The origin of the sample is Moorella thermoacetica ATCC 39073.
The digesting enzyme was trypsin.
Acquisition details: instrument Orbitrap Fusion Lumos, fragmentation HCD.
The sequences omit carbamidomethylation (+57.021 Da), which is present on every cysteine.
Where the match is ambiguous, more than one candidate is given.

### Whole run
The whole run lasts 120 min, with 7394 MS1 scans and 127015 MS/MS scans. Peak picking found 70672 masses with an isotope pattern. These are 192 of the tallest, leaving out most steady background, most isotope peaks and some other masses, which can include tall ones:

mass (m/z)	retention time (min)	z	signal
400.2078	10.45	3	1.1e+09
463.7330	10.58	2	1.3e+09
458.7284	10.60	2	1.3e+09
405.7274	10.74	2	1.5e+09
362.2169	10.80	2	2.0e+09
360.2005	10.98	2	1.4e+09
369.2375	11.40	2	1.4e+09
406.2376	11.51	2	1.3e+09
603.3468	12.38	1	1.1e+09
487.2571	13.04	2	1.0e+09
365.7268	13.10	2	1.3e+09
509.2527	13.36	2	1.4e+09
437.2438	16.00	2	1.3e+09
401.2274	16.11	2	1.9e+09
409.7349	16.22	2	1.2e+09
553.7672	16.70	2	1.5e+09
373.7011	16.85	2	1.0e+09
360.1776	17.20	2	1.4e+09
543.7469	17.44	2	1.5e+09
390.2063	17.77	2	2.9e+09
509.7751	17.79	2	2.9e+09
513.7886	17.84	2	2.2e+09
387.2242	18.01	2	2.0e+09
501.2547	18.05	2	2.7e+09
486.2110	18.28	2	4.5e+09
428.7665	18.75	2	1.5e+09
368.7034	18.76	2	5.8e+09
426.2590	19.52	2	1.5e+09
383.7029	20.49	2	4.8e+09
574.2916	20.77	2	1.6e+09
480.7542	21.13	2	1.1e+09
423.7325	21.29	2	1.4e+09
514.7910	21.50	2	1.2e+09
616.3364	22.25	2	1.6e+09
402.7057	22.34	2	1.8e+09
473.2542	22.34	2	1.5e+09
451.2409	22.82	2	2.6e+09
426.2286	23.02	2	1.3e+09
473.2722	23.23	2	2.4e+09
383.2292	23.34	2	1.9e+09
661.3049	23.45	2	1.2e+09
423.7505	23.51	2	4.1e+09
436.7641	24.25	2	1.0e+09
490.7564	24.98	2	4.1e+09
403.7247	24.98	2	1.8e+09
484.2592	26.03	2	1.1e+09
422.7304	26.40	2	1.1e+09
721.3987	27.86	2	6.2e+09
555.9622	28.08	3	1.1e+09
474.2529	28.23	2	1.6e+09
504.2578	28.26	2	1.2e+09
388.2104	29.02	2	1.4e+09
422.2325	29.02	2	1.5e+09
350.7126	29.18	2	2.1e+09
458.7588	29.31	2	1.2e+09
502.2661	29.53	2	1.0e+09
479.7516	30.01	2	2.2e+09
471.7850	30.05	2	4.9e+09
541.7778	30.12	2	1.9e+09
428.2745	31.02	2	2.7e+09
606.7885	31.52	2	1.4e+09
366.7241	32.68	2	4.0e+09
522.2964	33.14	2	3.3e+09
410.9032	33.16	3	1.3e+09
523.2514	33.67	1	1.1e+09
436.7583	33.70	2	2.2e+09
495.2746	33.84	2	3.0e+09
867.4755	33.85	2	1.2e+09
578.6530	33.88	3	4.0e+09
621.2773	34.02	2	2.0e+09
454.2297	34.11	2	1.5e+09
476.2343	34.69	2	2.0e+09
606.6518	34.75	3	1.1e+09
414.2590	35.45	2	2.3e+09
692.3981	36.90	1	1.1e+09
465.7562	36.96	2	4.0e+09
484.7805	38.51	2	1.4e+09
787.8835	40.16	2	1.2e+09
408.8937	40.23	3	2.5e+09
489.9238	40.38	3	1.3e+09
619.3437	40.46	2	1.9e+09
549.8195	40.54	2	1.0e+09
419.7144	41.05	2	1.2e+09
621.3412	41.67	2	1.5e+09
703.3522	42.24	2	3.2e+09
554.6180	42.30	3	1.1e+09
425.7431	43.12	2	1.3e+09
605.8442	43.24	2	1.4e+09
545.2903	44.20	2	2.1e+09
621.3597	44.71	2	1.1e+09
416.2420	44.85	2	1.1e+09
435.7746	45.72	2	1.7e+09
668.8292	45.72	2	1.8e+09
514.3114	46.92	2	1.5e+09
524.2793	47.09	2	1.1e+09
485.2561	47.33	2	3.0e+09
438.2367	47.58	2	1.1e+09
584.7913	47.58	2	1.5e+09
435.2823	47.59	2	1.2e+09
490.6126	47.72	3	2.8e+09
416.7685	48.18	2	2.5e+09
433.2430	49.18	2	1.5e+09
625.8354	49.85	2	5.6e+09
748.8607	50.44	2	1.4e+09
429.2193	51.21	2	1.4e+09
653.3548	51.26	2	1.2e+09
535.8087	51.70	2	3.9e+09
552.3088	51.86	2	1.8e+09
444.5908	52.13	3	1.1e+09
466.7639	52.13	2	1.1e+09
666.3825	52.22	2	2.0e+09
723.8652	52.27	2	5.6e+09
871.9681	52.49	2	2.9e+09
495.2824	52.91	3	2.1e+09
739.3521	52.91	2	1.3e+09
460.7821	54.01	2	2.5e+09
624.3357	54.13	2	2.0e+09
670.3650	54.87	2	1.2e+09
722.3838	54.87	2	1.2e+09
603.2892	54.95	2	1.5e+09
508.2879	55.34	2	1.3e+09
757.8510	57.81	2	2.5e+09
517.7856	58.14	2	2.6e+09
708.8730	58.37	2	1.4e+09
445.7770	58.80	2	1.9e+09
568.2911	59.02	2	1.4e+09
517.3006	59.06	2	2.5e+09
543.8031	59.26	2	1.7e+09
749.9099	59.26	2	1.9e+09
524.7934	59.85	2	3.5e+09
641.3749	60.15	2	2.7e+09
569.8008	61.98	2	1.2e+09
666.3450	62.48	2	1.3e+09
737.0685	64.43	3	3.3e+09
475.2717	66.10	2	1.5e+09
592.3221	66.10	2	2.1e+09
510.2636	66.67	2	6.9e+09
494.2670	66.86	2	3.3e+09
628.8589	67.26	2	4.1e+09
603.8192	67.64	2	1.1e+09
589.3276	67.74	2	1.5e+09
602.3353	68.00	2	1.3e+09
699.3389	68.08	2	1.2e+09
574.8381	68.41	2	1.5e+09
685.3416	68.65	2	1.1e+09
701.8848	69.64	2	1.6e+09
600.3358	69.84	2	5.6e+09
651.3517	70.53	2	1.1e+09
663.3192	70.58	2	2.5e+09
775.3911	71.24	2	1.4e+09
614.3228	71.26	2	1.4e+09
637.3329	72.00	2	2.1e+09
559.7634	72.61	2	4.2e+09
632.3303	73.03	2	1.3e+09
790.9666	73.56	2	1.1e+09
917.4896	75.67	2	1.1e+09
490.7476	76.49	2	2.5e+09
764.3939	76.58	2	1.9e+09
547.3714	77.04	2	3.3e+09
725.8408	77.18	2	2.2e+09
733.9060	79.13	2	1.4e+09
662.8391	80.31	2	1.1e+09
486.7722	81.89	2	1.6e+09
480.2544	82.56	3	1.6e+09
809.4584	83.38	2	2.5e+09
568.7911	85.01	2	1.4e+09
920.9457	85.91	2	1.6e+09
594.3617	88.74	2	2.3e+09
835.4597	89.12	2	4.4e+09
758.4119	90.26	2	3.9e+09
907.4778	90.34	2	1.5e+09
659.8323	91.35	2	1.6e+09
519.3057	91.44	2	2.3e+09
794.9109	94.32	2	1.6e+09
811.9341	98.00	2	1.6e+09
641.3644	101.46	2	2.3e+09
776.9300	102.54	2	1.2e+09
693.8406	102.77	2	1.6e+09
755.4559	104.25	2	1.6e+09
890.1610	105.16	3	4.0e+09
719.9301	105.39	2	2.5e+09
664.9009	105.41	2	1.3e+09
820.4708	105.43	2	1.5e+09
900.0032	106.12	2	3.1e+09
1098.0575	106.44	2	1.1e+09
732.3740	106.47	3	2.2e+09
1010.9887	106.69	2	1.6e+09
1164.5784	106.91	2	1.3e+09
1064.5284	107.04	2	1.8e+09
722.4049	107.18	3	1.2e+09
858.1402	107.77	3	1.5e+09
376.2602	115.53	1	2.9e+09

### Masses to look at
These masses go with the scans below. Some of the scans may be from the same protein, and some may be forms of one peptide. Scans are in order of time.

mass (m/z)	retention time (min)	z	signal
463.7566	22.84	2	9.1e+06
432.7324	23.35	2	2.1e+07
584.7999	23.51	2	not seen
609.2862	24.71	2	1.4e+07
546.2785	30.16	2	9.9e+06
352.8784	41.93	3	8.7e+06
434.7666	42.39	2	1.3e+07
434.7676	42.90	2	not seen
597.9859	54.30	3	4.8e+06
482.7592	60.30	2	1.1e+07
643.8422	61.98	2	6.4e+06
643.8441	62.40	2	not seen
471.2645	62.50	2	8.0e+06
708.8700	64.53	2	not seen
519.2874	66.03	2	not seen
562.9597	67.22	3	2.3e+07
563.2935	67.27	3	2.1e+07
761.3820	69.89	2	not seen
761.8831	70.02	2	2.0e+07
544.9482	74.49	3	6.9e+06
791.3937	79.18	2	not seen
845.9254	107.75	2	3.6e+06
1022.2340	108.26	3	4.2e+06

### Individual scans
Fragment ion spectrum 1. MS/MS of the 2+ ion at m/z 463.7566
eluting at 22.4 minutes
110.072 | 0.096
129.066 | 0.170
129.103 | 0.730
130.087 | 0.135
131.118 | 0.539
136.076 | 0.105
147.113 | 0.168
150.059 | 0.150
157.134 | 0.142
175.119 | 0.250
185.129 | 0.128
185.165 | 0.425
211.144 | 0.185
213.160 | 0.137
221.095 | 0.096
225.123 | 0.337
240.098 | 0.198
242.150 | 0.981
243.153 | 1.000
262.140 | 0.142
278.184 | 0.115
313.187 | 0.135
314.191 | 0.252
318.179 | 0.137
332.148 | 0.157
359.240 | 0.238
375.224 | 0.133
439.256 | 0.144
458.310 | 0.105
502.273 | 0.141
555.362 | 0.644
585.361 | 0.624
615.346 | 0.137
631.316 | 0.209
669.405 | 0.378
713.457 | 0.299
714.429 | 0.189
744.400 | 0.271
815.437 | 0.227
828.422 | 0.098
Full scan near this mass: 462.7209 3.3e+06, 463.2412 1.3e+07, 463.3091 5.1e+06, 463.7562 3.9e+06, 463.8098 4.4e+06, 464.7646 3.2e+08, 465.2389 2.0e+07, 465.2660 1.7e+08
Peak annotations: [(175.119, "y1"), (240.098, "b2-H2O"), (278.184, "y5++"), (359.240, "y3"), (458.310, "y4"), (555.362, "y5"), (669.405, "y6")]
Best hit: EQNPVALR, firm, 99%

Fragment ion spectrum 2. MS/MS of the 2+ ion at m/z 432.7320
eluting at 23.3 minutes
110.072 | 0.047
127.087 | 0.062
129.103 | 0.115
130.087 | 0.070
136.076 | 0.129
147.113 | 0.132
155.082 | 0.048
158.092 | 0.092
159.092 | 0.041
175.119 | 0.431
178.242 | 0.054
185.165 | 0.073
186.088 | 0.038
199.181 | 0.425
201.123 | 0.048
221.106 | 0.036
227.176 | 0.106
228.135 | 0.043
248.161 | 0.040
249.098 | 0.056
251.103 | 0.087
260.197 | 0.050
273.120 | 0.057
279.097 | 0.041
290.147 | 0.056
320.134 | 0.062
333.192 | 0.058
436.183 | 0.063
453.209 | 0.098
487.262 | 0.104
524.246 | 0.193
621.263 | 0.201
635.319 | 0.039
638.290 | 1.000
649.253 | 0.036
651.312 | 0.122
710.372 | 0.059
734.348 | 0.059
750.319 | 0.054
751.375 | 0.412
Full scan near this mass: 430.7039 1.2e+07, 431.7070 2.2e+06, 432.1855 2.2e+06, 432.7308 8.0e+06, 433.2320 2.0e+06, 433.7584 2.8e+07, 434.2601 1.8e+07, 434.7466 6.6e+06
Peak annotations: [(136.076, "immonium Y"), (158.092, "y1-NH3"), (175.119, "y1"), (186.088, "internal NA"), (199.181, "a2"), (227.176, "b2"), (228.135, "internal LN"), (251.103, "internal YD-CO"), (273.120, "y2-NH3"), (279.097, "internal YD"), (290.147, "y2"), (436.183, "y3-NH3"), (453.209, "y3"), (524.246, "y4"), (621.263, "y5-NH3"), (638.290, "y5"), (734.348, "y6-NH3"), (751.375, "y6")]
Best hit: ILNAYDR, firm, 99%

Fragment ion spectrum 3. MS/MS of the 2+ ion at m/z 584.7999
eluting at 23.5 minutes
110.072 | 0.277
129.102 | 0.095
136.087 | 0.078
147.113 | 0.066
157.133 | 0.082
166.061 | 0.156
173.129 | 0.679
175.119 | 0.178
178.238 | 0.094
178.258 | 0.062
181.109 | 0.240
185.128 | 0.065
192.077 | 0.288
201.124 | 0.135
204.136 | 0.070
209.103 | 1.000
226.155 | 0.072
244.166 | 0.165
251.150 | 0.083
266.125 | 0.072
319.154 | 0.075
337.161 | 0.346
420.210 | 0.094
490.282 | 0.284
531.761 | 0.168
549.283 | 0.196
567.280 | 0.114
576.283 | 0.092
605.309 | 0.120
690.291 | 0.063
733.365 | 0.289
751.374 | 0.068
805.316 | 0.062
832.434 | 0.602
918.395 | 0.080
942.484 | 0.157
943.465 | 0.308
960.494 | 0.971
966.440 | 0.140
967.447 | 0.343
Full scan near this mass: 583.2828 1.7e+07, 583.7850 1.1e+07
Peak annotations: [(110.072, "immonium H"), (175.119, "y1"), (181.109, "a2"), (209.103, "b2"), (266.125, "internal HQ"), (319.154, "b3-H2O"), (337.161, "b3"), (490.282, "y4"), (549.283, "y9++"), (576.283, "precursor-NH3++"), (605.309, "y5"), (733.365, "y6"), (832.434, "y7"), (942.484, "y8-H2O"), (943.465, "y8-NH3"), (960.494, "y8")]
Best hit: AHQVQDLMAR, firm, 99%

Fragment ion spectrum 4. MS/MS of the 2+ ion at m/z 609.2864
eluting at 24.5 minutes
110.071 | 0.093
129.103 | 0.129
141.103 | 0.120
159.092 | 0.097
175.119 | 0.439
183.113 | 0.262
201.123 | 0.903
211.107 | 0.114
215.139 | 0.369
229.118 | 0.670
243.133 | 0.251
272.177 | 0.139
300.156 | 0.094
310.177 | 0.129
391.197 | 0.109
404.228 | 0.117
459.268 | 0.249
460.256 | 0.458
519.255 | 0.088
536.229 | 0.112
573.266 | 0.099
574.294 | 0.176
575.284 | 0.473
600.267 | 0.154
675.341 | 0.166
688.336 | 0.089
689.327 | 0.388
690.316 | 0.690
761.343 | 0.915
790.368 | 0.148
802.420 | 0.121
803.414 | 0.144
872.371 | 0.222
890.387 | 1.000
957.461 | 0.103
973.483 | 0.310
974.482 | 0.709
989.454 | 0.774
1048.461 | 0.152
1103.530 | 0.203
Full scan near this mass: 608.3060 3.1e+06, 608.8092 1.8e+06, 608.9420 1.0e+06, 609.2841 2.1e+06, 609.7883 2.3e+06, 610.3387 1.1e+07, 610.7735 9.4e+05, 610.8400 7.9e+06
Peak annotations: [(175.119, "y1"), (201.123, "a2"), (211.107, "b2-H2O"), (229.118, "b2"), (310.177, "b3-H2O"), (460.256, "y4"), (575.284, "y5"), (761.343, "y7"), (872.371, "y8-H2O"), (890.387, "y8"), (989.454, "y9")]
Best hit: EVVEADDAVDR, firm, 99%
Apparently also in the isolation window: IEGNLNDAAAAR, 2+, precursor 607.81. Ions: b2 243.133, b3 300.156, y5 459.268, y6 574.294, y7 688.336

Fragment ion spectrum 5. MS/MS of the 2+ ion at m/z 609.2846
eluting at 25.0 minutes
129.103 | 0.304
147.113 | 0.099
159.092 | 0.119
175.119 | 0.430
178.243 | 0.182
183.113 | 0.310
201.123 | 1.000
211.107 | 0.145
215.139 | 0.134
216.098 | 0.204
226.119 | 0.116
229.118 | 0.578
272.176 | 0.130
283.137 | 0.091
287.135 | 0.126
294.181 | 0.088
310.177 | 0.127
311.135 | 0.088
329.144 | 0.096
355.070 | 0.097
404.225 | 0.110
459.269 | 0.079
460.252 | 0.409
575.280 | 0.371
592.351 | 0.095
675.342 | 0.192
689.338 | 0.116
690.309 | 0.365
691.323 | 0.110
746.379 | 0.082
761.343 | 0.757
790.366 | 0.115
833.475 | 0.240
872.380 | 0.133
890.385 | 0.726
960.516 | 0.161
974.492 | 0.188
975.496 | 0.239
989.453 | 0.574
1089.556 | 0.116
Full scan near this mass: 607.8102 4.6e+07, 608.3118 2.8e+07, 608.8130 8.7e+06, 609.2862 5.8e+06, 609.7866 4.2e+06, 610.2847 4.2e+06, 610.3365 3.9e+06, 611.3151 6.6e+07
The same precursor as scan 4 and at about the same time. Recurring here: scan 4's b2, y1, y4, y5, y7, y8 and y9.
Peak annotations: [(175.119, "y1"), (201.123, "a2"), (211.107, "b2-H2O"), (229.118, "b2"), (310.177, "b3-H2O"), (460.252, "y4"), (575.280, "y5"), (690.309, "y6"), (761.343, "y7"), (872.380, "y8-H2O"), (890.385, "y8"), (989.453, "y9")]
Best hit: EVVEADDAVDR, firm, 99%

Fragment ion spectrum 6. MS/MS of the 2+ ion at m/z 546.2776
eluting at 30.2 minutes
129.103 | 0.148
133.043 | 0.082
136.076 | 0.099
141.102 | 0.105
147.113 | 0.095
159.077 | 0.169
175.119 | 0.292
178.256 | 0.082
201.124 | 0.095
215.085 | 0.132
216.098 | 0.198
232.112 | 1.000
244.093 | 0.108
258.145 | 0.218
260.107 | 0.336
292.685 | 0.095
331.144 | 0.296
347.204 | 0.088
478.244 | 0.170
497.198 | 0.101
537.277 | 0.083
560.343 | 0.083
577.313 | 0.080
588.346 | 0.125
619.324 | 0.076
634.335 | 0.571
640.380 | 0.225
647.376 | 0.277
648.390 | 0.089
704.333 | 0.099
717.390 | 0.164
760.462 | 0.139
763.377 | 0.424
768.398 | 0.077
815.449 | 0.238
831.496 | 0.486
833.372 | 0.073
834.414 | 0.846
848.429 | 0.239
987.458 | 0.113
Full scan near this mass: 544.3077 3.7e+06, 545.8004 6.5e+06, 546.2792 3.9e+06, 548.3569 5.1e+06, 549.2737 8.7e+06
Peak annotations: [(159.077, "b2"), (175.119, "y1"), (258.145, "b3"), (478.244, "y4"), (537.277, "precursor-H2O++"), (577.313, "y5"), (634.335, "y6"), (763.377, "y7"), (834.414, "y8")]
Best hit: TGVAEGVATMR, firm, 99%

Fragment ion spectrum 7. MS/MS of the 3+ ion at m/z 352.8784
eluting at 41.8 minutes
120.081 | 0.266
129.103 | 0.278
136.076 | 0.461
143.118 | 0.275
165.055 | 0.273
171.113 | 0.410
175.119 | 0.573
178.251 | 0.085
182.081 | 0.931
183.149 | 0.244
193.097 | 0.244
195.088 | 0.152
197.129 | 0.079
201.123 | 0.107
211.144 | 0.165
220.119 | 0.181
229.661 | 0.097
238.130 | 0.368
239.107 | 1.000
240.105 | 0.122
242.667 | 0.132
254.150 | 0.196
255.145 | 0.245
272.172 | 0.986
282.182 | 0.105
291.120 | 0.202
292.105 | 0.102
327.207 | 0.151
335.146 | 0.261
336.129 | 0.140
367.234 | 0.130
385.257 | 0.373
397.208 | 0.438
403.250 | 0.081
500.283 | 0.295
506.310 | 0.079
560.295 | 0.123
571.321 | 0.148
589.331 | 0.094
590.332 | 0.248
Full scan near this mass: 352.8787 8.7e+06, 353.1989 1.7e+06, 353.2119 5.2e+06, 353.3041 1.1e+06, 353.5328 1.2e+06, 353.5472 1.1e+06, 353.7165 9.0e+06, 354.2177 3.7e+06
Peak annotations: [(120.081, "immonium F"), (175.119, "y1"), (255.145, "y2-NH3"), (272.172, "y2"), (282.182, "internal PLA"), (385.257, "y3"), (397.208, "internal PLAD"), (500.283, "y4"), (571.321, "y5")]
Best hit: FKPLADIPR, firm, 99%

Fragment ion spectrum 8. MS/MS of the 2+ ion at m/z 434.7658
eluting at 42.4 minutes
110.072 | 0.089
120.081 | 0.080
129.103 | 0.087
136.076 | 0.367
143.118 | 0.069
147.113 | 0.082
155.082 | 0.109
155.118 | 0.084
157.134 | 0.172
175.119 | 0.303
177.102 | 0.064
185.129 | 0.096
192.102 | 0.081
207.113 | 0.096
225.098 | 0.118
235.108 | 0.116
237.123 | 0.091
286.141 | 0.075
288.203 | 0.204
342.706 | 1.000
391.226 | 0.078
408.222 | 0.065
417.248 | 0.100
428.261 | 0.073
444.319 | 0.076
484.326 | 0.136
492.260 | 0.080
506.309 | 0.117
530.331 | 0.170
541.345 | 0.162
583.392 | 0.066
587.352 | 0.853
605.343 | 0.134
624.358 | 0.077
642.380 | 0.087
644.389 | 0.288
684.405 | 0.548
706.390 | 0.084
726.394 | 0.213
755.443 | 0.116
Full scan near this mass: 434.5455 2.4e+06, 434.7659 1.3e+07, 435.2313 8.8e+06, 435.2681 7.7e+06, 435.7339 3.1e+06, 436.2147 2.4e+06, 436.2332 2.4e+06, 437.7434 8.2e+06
Peak annotations: [(155.082, "internal PG"), (157.134, "a2"), (175.119, "y1"), (185.129, "b2"), (288.203, "y2"), (342.706, "y6++"), (417.248, "y3"), (530.331, "y4"), (587.352, "y5"), (684.405, "y6"), (755.443, "y7")]
Best hit: LAPGLELR, firm, 99%

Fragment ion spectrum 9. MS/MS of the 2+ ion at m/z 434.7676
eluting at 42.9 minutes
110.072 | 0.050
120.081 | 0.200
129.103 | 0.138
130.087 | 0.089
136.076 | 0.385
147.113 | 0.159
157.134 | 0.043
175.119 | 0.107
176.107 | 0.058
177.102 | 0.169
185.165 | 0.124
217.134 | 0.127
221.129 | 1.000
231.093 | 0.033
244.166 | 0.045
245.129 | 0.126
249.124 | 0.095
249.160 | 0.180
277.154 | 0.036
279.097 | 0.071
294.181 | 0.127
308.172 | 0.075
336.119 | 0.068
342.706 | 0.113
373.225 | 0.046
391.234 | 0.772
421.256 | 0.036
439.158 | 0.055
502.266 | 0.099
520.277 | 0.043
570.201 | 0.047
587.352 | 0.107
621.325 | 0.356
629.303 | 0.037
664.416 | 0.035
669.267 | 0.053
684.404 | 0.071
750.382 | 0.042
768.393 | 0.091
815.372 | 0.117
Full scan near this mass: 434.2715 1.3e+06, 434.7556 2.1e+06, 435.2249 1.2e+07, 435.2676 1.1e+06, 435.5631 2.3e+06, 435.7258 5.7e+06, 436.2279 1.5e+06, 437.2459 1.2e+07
Same precursor as scan 8. Shared peaks include that scan's y1, y5, y6 and y6++.
Peak annotations: [(157.134, "a2"), (175.119, "y1"), (294.181, "y5++"), (342.706, "y6++"), (587.352, "y5"), (684.404, "y6")]
Best hit: LAPGLELR, good, 90%
Apparently also in the isolation window: TFTEPFK, 2+, precursor 435.22. Ions: y1 147.113, b2 249.124, y3 391.234, y4 520.277, y5 621.325, y6 768.393

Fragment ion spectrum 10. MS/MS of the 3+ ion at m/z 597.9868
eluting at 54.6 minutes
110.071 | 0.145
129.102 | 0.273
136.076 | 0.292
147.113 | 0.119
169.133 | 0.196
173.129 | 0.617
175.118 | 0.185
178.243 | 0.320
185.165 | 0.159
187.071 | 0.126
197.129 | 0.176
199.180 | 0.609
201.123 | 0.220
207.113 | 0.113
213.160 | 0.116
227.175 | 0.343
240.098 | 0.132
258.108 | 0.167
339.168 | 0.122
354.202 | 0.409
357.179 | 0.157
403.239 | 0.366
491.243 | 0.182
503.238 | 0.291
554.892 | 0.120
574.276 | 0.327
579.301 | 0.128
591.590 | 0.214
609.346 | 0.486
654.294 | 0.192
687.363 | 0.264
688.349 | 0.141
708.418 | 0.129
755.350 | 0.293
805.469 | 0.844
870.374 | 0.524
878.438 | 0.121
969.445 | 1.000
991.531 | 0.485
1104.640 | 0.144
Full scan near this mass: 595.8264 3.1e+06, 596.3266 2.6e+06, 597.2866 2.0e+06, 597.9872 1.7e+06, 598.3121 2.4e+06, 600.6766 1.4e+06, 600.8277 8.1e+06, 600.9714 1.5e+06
Peak annotations: [(110.071, "immonium H"), (173.129, "a2"), (201.123, "b2"), (339.168, "internal VEQ-H2O"), (357.179, "internal VEQ"), (403.239, "y7++"), (609.346, "y5"), (708.418, "y6"), (805.469, "y7"), (991.531, "y9")]
Best hit: TVEQVMIGEPVTVRPH, good, 90%

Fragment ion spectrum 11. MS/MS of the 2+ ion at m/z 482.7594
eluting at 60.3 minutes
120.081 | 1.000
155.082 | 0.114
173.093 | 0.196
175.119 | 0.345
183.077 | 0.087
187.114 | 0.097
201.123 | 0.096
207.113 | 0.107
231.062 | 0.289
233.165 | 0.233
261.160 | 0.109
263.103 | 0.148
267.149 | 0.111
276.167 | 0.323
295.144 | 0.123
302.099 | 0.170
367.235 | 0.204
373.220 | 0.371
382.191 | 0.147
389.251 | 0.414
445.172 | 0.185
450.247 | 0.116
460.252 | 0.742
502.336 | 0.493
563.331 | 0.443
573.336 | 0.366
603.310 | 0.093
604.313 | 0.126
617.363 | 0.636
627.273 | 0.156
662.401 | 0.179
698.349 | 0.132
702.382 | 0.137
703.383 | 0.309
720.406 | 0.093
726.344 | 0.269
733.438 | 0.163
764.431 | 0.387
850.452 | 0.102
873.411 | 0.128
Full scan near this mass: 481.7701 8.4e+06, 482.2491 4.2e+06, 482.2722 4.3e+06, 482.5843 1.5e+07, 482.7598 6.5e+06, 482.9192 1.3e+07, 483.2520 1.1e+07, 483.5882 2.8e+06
Peak annotations: [(120.081, "immonium F"), (173.093, "a2"), (175.119, "y1"), (183.077, "b2-H2O"), (263.103, "internal FD"), (276.167, "y2"), (389.251, "y3"), (445.172, "b4-H2O"), (502.336, "y4"), (617.363, "y5"), (764.431, "y6")]
Best hit: EAFDLITR, firm, 99%
Apparently also in the isolation window: LMHMGGVFLSPTR, 3+, precursor 482.59. Ions: y3 373.220, b3 382.191, y4 460.252, y5 573.336, b6 627.273, y6 720.406, b7 726.344, b8 873.411

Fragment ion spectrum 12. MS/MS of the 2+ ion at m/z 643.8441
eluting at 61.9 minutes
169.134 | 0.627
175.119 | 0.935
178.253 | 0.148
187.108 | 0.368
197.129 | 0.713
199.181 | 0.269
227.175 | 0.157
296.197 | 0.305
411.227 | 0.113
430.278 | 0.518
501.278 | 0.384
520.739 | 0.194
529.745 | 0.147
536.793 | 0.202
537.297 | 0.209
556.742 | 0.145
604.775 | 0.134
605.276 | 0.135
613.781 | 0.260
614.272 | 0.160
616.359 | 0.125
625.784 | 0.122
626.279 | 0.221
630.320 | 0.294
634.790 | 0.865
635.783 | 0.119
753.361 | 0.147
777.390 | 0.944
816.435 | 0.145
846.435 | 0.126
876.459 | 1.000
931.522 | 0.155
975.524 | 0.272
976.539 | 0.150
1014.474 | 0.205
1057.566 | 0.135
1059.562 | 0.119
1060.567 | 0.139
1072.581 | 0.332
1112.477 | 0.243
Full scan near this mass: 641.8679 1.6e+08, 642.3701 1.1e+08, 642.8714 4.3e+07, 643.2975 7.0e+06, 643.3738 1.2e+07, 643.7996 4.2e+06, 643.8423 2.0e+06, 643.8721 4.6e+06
Peak annotations: [(169.134, "internal VP-CO"), (175.119, "y1"), (187.108, "a2"), (197.129, "internal VP"), (296.197, "internal VPV"), (411.227, "b4"), (501.278, "y5"), (536.793, "y10++"), (537.297, "y10++ M+1"), (630.320, "y6"), (777.390, "y7"), (876.459, "y8"), (975.524, "y9"), (1072.581, "y10")]
Best hit: DVPVVFEGTPAR, firm, 99%

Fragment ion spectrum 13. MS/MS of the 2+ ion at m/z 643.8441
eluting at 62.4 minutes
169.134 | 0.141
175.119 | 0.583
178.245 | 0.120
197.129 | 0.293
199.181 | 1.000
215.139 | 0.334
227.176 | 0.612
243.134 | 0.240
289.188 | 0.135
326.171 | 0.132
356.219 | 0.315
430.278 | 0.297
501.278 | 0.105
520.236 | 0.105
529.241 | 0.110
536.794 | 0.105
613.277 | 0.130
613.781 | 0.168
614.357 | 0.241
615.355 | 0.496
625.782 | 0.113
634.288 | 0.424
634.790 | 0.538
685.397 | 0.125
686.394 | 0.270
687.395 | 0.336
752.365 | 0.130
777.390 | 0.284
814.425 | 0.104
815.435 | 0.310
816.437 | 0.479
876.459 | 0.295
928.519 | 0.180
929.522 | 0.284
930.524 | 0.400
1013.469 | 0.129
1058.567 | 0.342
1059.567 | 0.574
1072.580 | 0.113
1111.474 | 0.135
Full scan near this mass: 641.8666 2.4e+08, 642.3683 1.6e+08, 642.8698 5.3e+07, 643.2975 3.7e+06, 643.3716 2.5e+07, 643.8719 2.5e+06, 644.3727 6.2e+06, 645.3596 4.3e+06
The same precursor as scan 12. Recurring here: that scan's y1, y5, y7, y8, y10 and y10++.
Peak annotations: [(175.119, "y1"), (501.278, "y5"), (536.794, "y10++"), (777.390, "y7"), (876.459, "y8"), (1072.580, "y10")]
Best hit: DVPVVFEGTPAR, good, 90%

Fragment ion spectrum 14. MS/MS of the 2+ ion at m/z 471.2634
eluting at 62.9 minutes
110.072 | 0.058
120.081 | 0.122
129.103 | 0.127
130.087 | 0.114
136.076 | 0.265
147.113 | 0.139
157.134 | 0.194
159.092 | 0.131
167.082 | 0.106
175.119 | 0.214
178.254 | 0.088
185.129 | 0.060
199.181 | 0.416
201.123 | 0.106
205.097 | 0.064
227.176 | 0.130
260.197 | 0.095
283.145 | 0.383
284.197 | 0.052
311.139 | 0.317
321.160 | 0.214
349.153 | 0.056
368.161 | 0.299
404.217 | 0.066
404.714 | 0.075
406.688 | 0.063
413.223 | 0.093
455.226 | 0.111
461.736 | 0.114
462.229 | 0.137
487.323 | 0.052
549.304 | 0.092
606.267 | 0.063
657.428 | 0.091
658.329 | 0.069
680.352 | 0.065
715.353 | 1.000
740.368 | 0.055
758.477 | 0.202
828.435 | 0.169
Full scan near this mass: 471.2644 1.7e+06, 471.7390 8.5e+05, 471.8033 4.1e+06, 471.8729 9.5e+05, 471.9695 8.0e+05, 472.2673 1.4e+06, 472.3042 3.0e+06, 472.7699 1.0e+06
Peak annotations: [(159.092, "immonium W"), (175.119, "y1"), (199.181, "a2"), (227.176, "b2"), (284.197, "b3"), (321.160, "y5-NH3++"), (455.226, "y4-NH3"), (658.329, "y5"), (715.353, "y6"), (828.435, "y7")]
Best hit: LLGWPAER, firm, 98%

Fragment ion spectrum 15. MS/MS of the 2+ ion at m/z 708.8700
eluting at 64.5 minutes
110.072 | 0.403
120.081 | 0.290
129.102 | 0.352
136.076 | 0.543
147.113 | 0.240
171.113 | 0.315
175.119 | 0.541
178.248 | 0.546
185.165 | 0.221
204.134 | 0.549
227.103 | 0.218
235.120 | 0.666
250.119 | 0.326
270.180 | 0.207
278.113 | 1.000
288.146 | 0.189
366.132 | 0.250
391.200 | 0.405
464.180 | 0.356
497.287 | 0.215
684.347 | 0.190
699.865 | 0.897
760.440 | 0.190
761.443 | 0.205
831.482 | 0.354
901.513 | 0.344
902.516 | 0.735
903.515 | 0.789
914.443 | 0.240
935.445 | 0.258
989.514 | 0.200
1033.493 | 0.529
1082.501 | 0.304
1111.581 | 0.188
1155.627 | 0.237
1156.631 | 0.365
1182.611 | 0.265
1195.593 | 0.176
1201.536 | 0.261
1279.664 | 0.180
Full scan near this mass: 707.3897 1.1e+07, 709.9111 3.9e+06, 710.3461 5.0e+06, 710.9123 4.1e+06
Peak annotations: [(110.072, "immonium H"), (120.081, "immonium F"), (129.102, "y1-H2O"), (147.113, "y1"), (204.134, "y2"), (235.120, "b2"), (288.146, "b3-H2O"), (699.865, "precursor-H2O++"), (935.445, "b9-H2O"), (1082.501, "b10-H2O"), (1111.581, "y10"), (1182.611, "y11"), (1195.593, "b11-H2O"), (1279.664, "y12")]
Best hit: HPANEFVASFIGK, good, 90%

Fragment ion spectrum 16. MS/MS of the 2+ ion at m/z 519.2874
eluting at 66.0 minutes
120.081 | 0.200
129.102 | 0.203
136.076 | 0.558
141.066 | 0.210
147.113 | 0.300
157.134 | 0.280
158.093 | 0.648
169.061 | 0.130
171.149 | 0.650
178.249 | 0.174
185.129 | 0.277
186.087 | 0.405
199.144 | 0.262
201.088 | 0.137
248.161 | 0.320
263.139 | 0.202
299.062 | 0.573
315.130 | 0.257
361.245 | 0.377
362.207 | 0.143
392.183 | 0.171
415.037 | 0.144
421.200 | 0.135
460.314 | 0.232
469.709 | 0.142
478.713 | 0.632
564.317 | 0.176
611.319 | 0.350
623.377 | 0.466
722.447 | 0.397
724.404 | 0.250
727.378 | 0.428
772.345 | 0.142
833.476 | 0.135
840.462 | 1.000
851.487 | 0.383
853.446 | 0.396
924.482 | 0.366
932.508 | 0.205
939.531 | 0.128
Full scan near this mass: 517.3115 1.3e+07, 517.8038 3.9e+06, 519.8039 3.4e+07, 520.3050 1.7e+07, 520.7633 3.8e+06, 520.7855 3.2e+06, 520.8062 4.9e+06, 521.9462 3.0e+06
Peak annotations: [(120.081, "immonium F"), (129.102, "y1-H2O"), (136.076, "immonium Y"), (147.113, "y1"), (157.134, "a2"), (185.129, "b2"), (611.319, "y5"), (724.404, "y6"), (853.446, "y7"), (924.482, "y8")]
Best hit: LAELGPYFK, firm, 99%

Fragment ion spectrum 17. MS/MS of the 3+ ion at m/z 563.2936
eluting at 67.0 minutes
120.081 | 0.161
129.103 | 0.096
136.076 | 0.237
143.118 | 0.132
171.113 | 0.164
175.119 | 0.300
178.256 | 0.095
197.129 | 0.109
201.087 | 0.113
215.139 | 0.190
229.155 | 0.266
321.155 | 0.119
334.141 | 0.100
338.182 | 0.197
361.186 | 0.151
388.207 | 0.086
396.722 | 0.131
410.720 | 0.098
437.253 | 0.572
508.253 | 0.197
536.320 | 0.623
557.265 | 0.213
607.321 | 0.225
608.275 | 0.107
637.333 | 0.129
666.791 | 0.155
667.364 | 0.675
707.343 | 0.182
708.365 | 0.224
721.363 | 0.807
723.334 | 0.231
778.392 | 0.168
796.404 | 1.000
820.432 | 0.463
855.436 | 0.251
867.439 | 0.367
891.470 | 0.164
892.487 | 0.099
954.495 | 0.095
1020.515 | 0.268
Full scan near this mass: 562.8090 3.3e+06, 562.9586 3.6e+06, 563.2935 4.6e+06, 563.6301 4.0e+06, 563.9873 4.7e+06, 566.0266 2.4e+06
Peak annotations: [(136.076, "immonium Y"), (143.118, "internal AV-CO"), (171.113, "internal AV"), (175.119, "y1"), (201.087, "internal AE"), (321.155, "y2-NH3"), (338.182, "y2"), (361.186, "b7++"), (410.720, "b8++"), (437.253, "y3"), (508.253, "b5"), (536.320, "y4"), (607.321, "b6"), (667.364, "y5"), (721.363, "b7"), (778.392, "y6-H2O"), (796.404, "y6"), (820.432, "b8"), (867.439, "y7"), (891.470, "b9"), (1020.515, "b10")]
Best hit: IADHAVNVAEMVVYR isolated at M+1, firm, 99%

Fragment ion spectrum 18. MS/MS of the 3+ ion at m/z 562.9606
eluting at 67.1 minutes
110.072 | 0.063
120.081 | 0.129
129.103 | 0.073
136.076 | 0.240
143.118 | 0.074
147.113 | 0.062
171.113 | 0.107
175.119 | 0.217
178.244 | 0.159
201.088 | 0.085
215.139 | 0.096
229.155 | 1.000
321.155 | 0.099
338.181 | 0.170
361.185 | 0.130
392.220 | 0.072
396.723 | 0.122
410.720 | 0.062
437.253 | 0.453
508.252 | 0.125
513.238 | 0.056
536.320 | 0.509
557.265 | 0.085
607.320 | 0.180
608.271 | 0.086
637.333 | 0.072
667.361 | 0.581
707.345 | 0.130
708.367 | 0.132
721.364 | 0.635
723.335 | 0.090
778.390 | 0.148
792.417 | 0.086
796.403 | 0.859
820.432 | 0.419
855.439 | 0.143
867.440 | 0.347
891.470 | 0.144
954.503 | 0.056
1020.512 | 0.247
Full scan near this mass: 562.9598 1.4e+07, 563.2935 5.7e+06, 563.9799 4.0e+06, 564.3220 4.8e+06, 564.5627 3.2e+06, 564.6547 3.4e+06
Peak annotations: [(110.072, "immonium H"), (136.076, "immonium Y"), (143.118, "internal AV-CO"), (171.113, "internal AV"), (175.119, "y1"), (201.088, "internal AE"), (321.155, "y2-NH3"), (338.181, "y2"), (361.185, "b7++"), (410.720, "b8++"), (437.253, "y3"), (508.252, "b5"), (536.320, "y4"), (607.320, "b6"), (667.361, "y5"), (721.364, "b7"), (778.390, "y6-H2O"), (796.403, "y6"), (820.432, "b8"), (867.440, "y7"), (891.470, "b9"), (1020.512, "b10")]
Best hit: IADHAVNVAEMVVYR, firm, 99%

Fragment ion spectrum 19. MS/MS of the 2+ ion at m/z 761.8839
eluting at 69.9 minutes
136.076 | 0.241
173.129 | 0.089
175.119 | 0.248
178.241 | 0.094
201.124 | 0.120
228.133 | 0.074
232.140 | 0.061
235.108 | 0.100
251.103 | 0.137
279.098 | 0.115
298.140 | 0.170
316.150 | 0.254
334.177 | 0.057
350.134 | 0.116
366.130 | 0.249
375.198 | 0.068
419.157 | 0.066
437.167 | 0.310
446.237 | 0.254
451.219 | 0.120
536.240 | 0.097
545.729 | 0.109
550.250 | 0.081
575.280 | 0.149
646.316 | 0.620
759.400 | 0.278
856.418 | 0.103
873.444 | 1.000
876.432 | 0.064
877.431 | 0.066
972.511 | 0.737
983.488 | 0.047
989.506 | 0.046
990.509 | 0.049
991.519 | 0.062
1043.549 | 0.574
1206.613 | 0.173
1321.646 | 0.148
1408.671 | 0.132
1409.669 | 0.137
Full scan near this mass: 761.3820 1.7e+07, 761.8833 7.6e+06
Peak annotations: [(136.076, "immonium Y"), (173.129, "a2"), (175.119, "y1"), (201.124, "b2"), (228.133, "internal NI"), (235.108, "internal YA"), (251.103, "internal DY-CO"), (279.098, "internal DY"), (298.140, "b3-H2O"), (316.150, "b3"), (334.177, "internal YAV"), (350.134, "internal DYA"), (366.130, "internal SDY"), (375.198, "y3"), (437.167, "internal SDYA"), (446.237, "y4"), (550.250, "b5"), (575.280, "y5"), (646.316, "y6"), (759.400, "y7"), (856.418, "y8-NH3"), (873.444, "y8"), (972.511, "y9"), (1043.549, "y10"), (1206.613, "y11"), (1321.646, "y12"), (1408.671, "y13"), (1409.669, "y13 M+1")]
Best hit: ISDYAVNIAEAAER isolated at M+1, firm, 99%

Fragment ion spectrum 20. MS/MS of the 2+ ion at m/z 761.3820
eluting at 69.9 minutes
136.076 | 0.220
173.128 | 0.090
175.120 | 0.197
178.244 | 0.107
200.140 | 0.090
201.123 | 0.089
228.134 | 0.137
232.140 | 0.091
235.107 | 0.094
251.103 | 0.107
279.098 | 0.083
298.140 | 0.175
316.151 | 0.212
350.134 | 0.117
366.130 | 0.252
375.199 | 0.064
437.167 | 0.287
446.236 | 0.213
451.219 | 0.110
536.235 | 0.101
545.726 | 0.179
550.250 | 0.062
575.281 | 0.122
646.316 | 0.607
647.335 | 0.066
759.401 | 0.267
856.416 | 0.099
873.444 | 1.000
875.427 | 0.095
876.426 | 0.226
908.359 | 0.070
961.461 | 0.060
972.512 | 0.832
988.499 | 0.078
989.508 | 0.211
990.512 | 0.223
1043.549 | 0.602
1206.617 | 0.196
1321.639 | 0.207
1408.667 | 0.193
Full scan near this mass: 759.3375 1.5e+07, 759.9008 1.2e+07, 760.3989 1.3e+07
Peak annotations: [(136.076, "immonium Y"), (173.128, "a2"), (175.120, "y1"), (200.140, "internal NI-CO"), (201.123, "b2"), (228.134, "internal NI"), (235.107, "internal YA"), (251.103, "internal DY-CO"), (279.098, "internal DY"), (298.140, "b3-H2O"), (316.151, "b3"), (350.134, "internal DYA"), (366.130, "internal SDY"), (375.199, "y3"), (437.167, "internal SDYA"), (446.236, "y4"), (550.250, "b5"), (575.281, "y5"), (646.316, "y6"), (759.401, "y7"), (856.416, "y8-NH3"), (873.444, "y8"), (972.512, "y9"), (1043.549, "y10"), (1206.617, "y11"), (1321.639, "y12"), (1408.667, "y13")]
Best hit: ISDYAVNIAEAAER, firm, 99%

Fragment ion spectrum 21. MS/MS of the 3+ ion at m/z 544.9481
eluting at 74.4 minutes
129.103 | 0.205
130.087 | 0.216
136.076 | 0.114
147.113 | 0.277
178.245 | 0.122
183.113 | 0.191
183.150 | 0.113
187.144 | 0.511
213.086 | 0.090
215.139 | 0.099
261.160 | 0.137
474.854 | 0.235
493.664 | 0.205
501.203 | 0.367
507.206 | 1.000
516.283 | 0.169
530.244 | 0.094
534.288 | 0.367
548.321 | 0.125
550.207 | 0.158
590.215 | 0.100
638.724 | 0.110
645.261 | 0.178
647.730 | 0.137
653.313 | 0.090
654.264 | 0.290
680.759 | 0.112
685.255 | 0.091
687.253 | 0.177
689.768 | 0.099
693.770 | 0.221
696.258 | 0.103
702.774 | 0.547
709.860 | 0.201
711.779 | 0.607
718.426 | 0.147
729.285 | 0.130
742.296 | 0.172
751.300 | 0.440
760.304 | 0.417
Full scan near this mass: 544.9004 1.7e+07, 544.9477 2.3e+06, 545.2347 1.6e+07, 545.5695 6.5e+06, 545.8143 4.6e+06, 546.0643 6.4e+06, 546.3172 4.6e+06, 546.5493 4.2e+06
Peak annotations: [(129.103, "y1-H2O"), (130.087, "y1-NH3"), (147.113, "y1"), (187.144, "a2"), (215.139, "b2"), (530.244, "y9++"), (653.313, "y11++"), (709.860, "y12++")]
Best hit: TILFVTHDMDEALK, good, 90%

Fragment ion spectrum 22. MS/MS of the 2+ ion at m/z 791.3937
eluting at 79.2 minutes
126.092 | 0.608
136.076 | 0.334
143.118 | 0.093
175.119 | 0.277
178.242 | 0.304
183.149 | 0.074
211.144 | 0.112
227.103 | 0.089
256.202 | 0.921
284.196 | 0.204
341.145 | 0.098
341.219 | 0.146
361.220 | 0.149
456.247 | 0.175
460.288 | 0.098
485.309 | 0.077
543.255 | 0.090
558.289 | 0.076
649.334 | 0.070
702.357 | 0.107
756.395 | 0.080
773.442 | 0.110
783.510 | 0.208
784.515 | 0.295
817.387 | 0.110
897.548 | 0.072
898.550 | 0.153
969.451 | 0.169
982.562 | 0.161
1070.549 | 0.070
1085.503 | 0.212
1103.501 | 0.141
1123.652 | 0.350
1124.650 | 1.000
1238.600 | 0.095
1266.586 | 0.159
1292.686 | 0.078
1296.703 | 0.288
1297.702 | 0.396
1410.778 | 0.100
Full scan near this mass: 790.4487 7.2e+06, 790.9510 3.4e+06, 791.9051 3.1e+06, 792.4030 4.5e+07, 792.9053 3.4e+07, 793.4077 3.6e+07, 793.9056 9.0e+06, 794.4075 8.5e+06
Peak annotations: [(136.076, "immonium Y"), (543.255, "b10-H2O++"), (702.357, "b6"), (817.387, "b7"), (1085.503, "b10-H2O"), (1103.501, "b10"), (1266.586, "b11")]
Best hit: RGPEYVDQASYLAL, tentative, 60% / anything else, tentative, 40%

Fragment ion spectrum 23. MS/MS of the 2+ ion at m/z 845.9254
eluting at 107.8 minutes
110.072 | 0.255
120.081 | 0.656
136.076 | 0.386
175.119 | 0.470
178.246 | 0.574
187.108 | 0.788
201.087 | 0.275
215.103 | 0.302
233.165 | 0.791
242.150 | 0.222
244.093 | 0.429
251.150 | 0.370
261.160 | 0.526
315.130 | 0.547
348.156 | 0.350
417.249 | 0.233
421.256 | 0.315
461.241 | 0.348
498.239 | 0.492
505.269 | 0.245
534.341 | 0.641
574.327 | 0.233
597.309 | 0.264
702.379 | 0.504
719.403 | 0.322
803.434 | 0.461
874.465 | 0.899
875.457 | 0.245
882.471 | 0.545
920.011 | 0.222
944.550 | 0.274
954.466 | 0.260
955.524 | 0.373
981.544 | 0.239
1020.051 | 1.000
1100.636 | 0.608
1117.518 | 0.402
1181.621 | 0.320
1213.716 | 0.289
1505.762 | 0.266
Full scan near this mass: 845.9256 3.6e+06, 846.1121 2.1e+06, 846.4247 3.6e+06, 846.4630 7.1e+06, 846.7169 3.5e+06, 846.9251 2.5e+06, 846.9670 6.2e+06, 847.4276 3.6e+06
Peak annotations: [(120.081, "immonium F"), (136.076, "immonium Y"), (233.165, "a2"), (261.160, "b2"), (348.156, "internal FEA"), (461.241, "b4"), (498.239, "y4"), (574.327, "b5"), (597.309, "y5"), (954.466, "y8"), (1117.518, "y9")]
Best hit: LFEALYDELVGYMK, good, 90%
Apparently also in the isolation window: AGGLTAADDISDGLVAEVYTLATASR, 3+, precursor 846.43. Ions: y1 175.119, y7 719.403, y8 882.471, y9 981.544, y11 1181.621

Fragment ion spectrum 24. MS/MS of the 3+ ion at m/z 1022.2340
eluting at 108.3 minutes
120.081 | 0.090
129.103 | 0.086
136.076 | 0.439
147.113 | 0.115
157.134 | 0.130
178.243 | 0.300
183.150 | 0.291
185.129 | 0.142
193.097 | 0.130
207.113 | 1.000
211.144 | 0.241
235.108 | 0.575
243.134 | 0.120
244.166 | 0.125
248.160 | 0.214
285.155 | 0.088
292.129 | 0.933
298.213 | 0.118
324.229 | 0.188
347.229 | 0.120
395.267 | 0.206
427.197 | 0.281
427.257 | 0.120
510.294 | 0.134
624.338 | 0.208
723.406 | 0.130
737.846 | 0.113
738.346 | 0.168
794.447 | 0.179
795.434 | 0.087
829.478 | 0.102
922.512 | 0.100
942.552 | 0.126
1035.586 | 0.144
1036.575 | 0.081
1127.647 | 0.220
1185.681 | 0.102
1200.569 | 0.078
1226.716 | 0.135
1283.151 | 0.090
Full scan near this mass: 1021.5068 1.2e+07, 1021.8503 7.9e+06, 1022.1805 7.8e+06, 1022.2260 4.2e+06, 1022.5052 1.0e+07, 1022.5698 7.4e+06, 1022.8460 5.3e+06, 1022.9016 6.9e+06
Peak annotations: [(129.103, "y1-H2O"), (136.076, "immonium Y"), (147.113, "y1"), (157.134, "a2"), (185.129, "b2"), (298.213, "b3"), (427.257, "b4"), (829.478, "y8"), (1127.647, "y11"), (1226.716, "y12")]
Best hit: ALLELQQNLLHMGDYVVGQLDQALAALK, good, 90%

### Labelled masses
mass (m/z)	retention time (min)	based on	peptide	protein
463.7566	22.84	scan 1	EQNPVALR	Quaternary amine transport ATP-binding protein (Q2RHU9)
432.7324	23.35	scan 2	ILNAYDR	Phosphate-specific transport system accessory protein PhoU (Q2RHH1)
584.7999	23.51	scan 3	AHQVQDLMAR	Quaternary amine transport ATP-binding protein (Q2RHU9)
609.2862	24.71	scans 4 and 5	EVVEADDAVDR	Phosphate-specific transport system accessory protein PhoU (Q2RHH1)
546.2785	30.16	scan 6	TGVAEGVATMR	Quaternary amine transport ATP-binding protein (Q2RHU9)
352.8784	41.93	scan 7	FKPLADIPR	Phosphate-specific transport system accessory protein PhoU (Q2RHH1)
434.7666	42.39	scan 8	LAPGLELR	Quaternary amine transport ATP-binding protein (Q2RHU9)
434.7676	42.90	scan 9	LAPGLELR	Quaternary amine transport ATP-binding protein (Q2RHU9)
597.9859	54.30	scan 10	TVEQVMIGEPVTVRPH	Quaternary amine transport ATP-binding protein (Q2RHU9)
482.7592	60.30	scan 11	EAFDLITR	Quaternary amine transport ATP-binding protein (Q2RHU9)
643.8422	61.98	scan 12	DVPVVFEGTPAR	Quaternary amine transport ATP-binding protein (Q2RHU9)
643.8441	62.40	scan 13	DVPVVFEGTPAR	Quaternary amine transport ATP-binding protein (Q2RHU9)
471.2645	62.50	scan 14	LLGWPAER	Quaternary amine transport ATP-binding protein (Q2RHU9)
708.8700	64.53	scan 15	HPANEFVASFIGK	Quaternary amine transport ATP-binding protein (Q2RHU9)
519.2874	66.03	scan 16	LAELGPYFK	Phosphate-specific transport system accessory protein PhoU (Q2RHH1)
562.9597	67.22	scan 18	IADHAVNVAEMVVYR	Phosphate-specific transport system accessory protein PhoU (Q2RHH1)
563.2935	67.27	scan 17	IADHAVNVAEMVVYR isolated at M+1	Phosphate-specific transport system accessory protein PhoU (Q2RHH1)
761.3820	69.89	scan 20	ISDYAVNIAEAAER	Phosphate-specific transport system accessory protein PhoU (Q2RHH1)
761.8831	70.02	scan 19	ISDYAVNIAEAAER isolated at M+1	Phosphate-specific transport system accessory protein PhoU (Q2RHH1)
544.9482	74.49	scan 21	TILFVTHDMDEALK	Quaternary amine transport ATP-binding protein (Q2RHU9)
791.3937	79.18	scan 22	RGPEYVDQASYLAL (uncertain)	Phosphate-specific transport system accessory protein PhoU (Q2RHH1), if the peptide is right
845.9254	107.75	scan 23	LFEALYDELVGYMK	Phosphate-specific transport system accessory protein PhoU (Q2RHH1)
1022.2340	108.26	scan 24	ALLELQQNLLHMGDYVVGQLDQALAALK	Phosphate-specific transport system accessory protein PhoU (Q2RHH1)

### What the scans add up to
- Scans 1, 3, 6, 8, 9, 10, 11, 12, 13, 14, 15 and 21: 10 peptides of Quaternary amine transport ATP-binding protein (Moth_1688, Q2RHU9). These scans cover residues 68-75, 103-110, 189-202, 227-239, 242-276 and 308-337 of its 376 residues.
- Scans 2, 4, 5, 7, 16, 17, 18, 19, 20, 23 and 24: 8 peptides of Phosphate-specific transport system accessory protein PhoU (Moth_1818, Q2RHH1). These scans cover residues 4-38, 96-125, 151-175 and 197-211 of its 230 residues. Scan 22 may belong here too.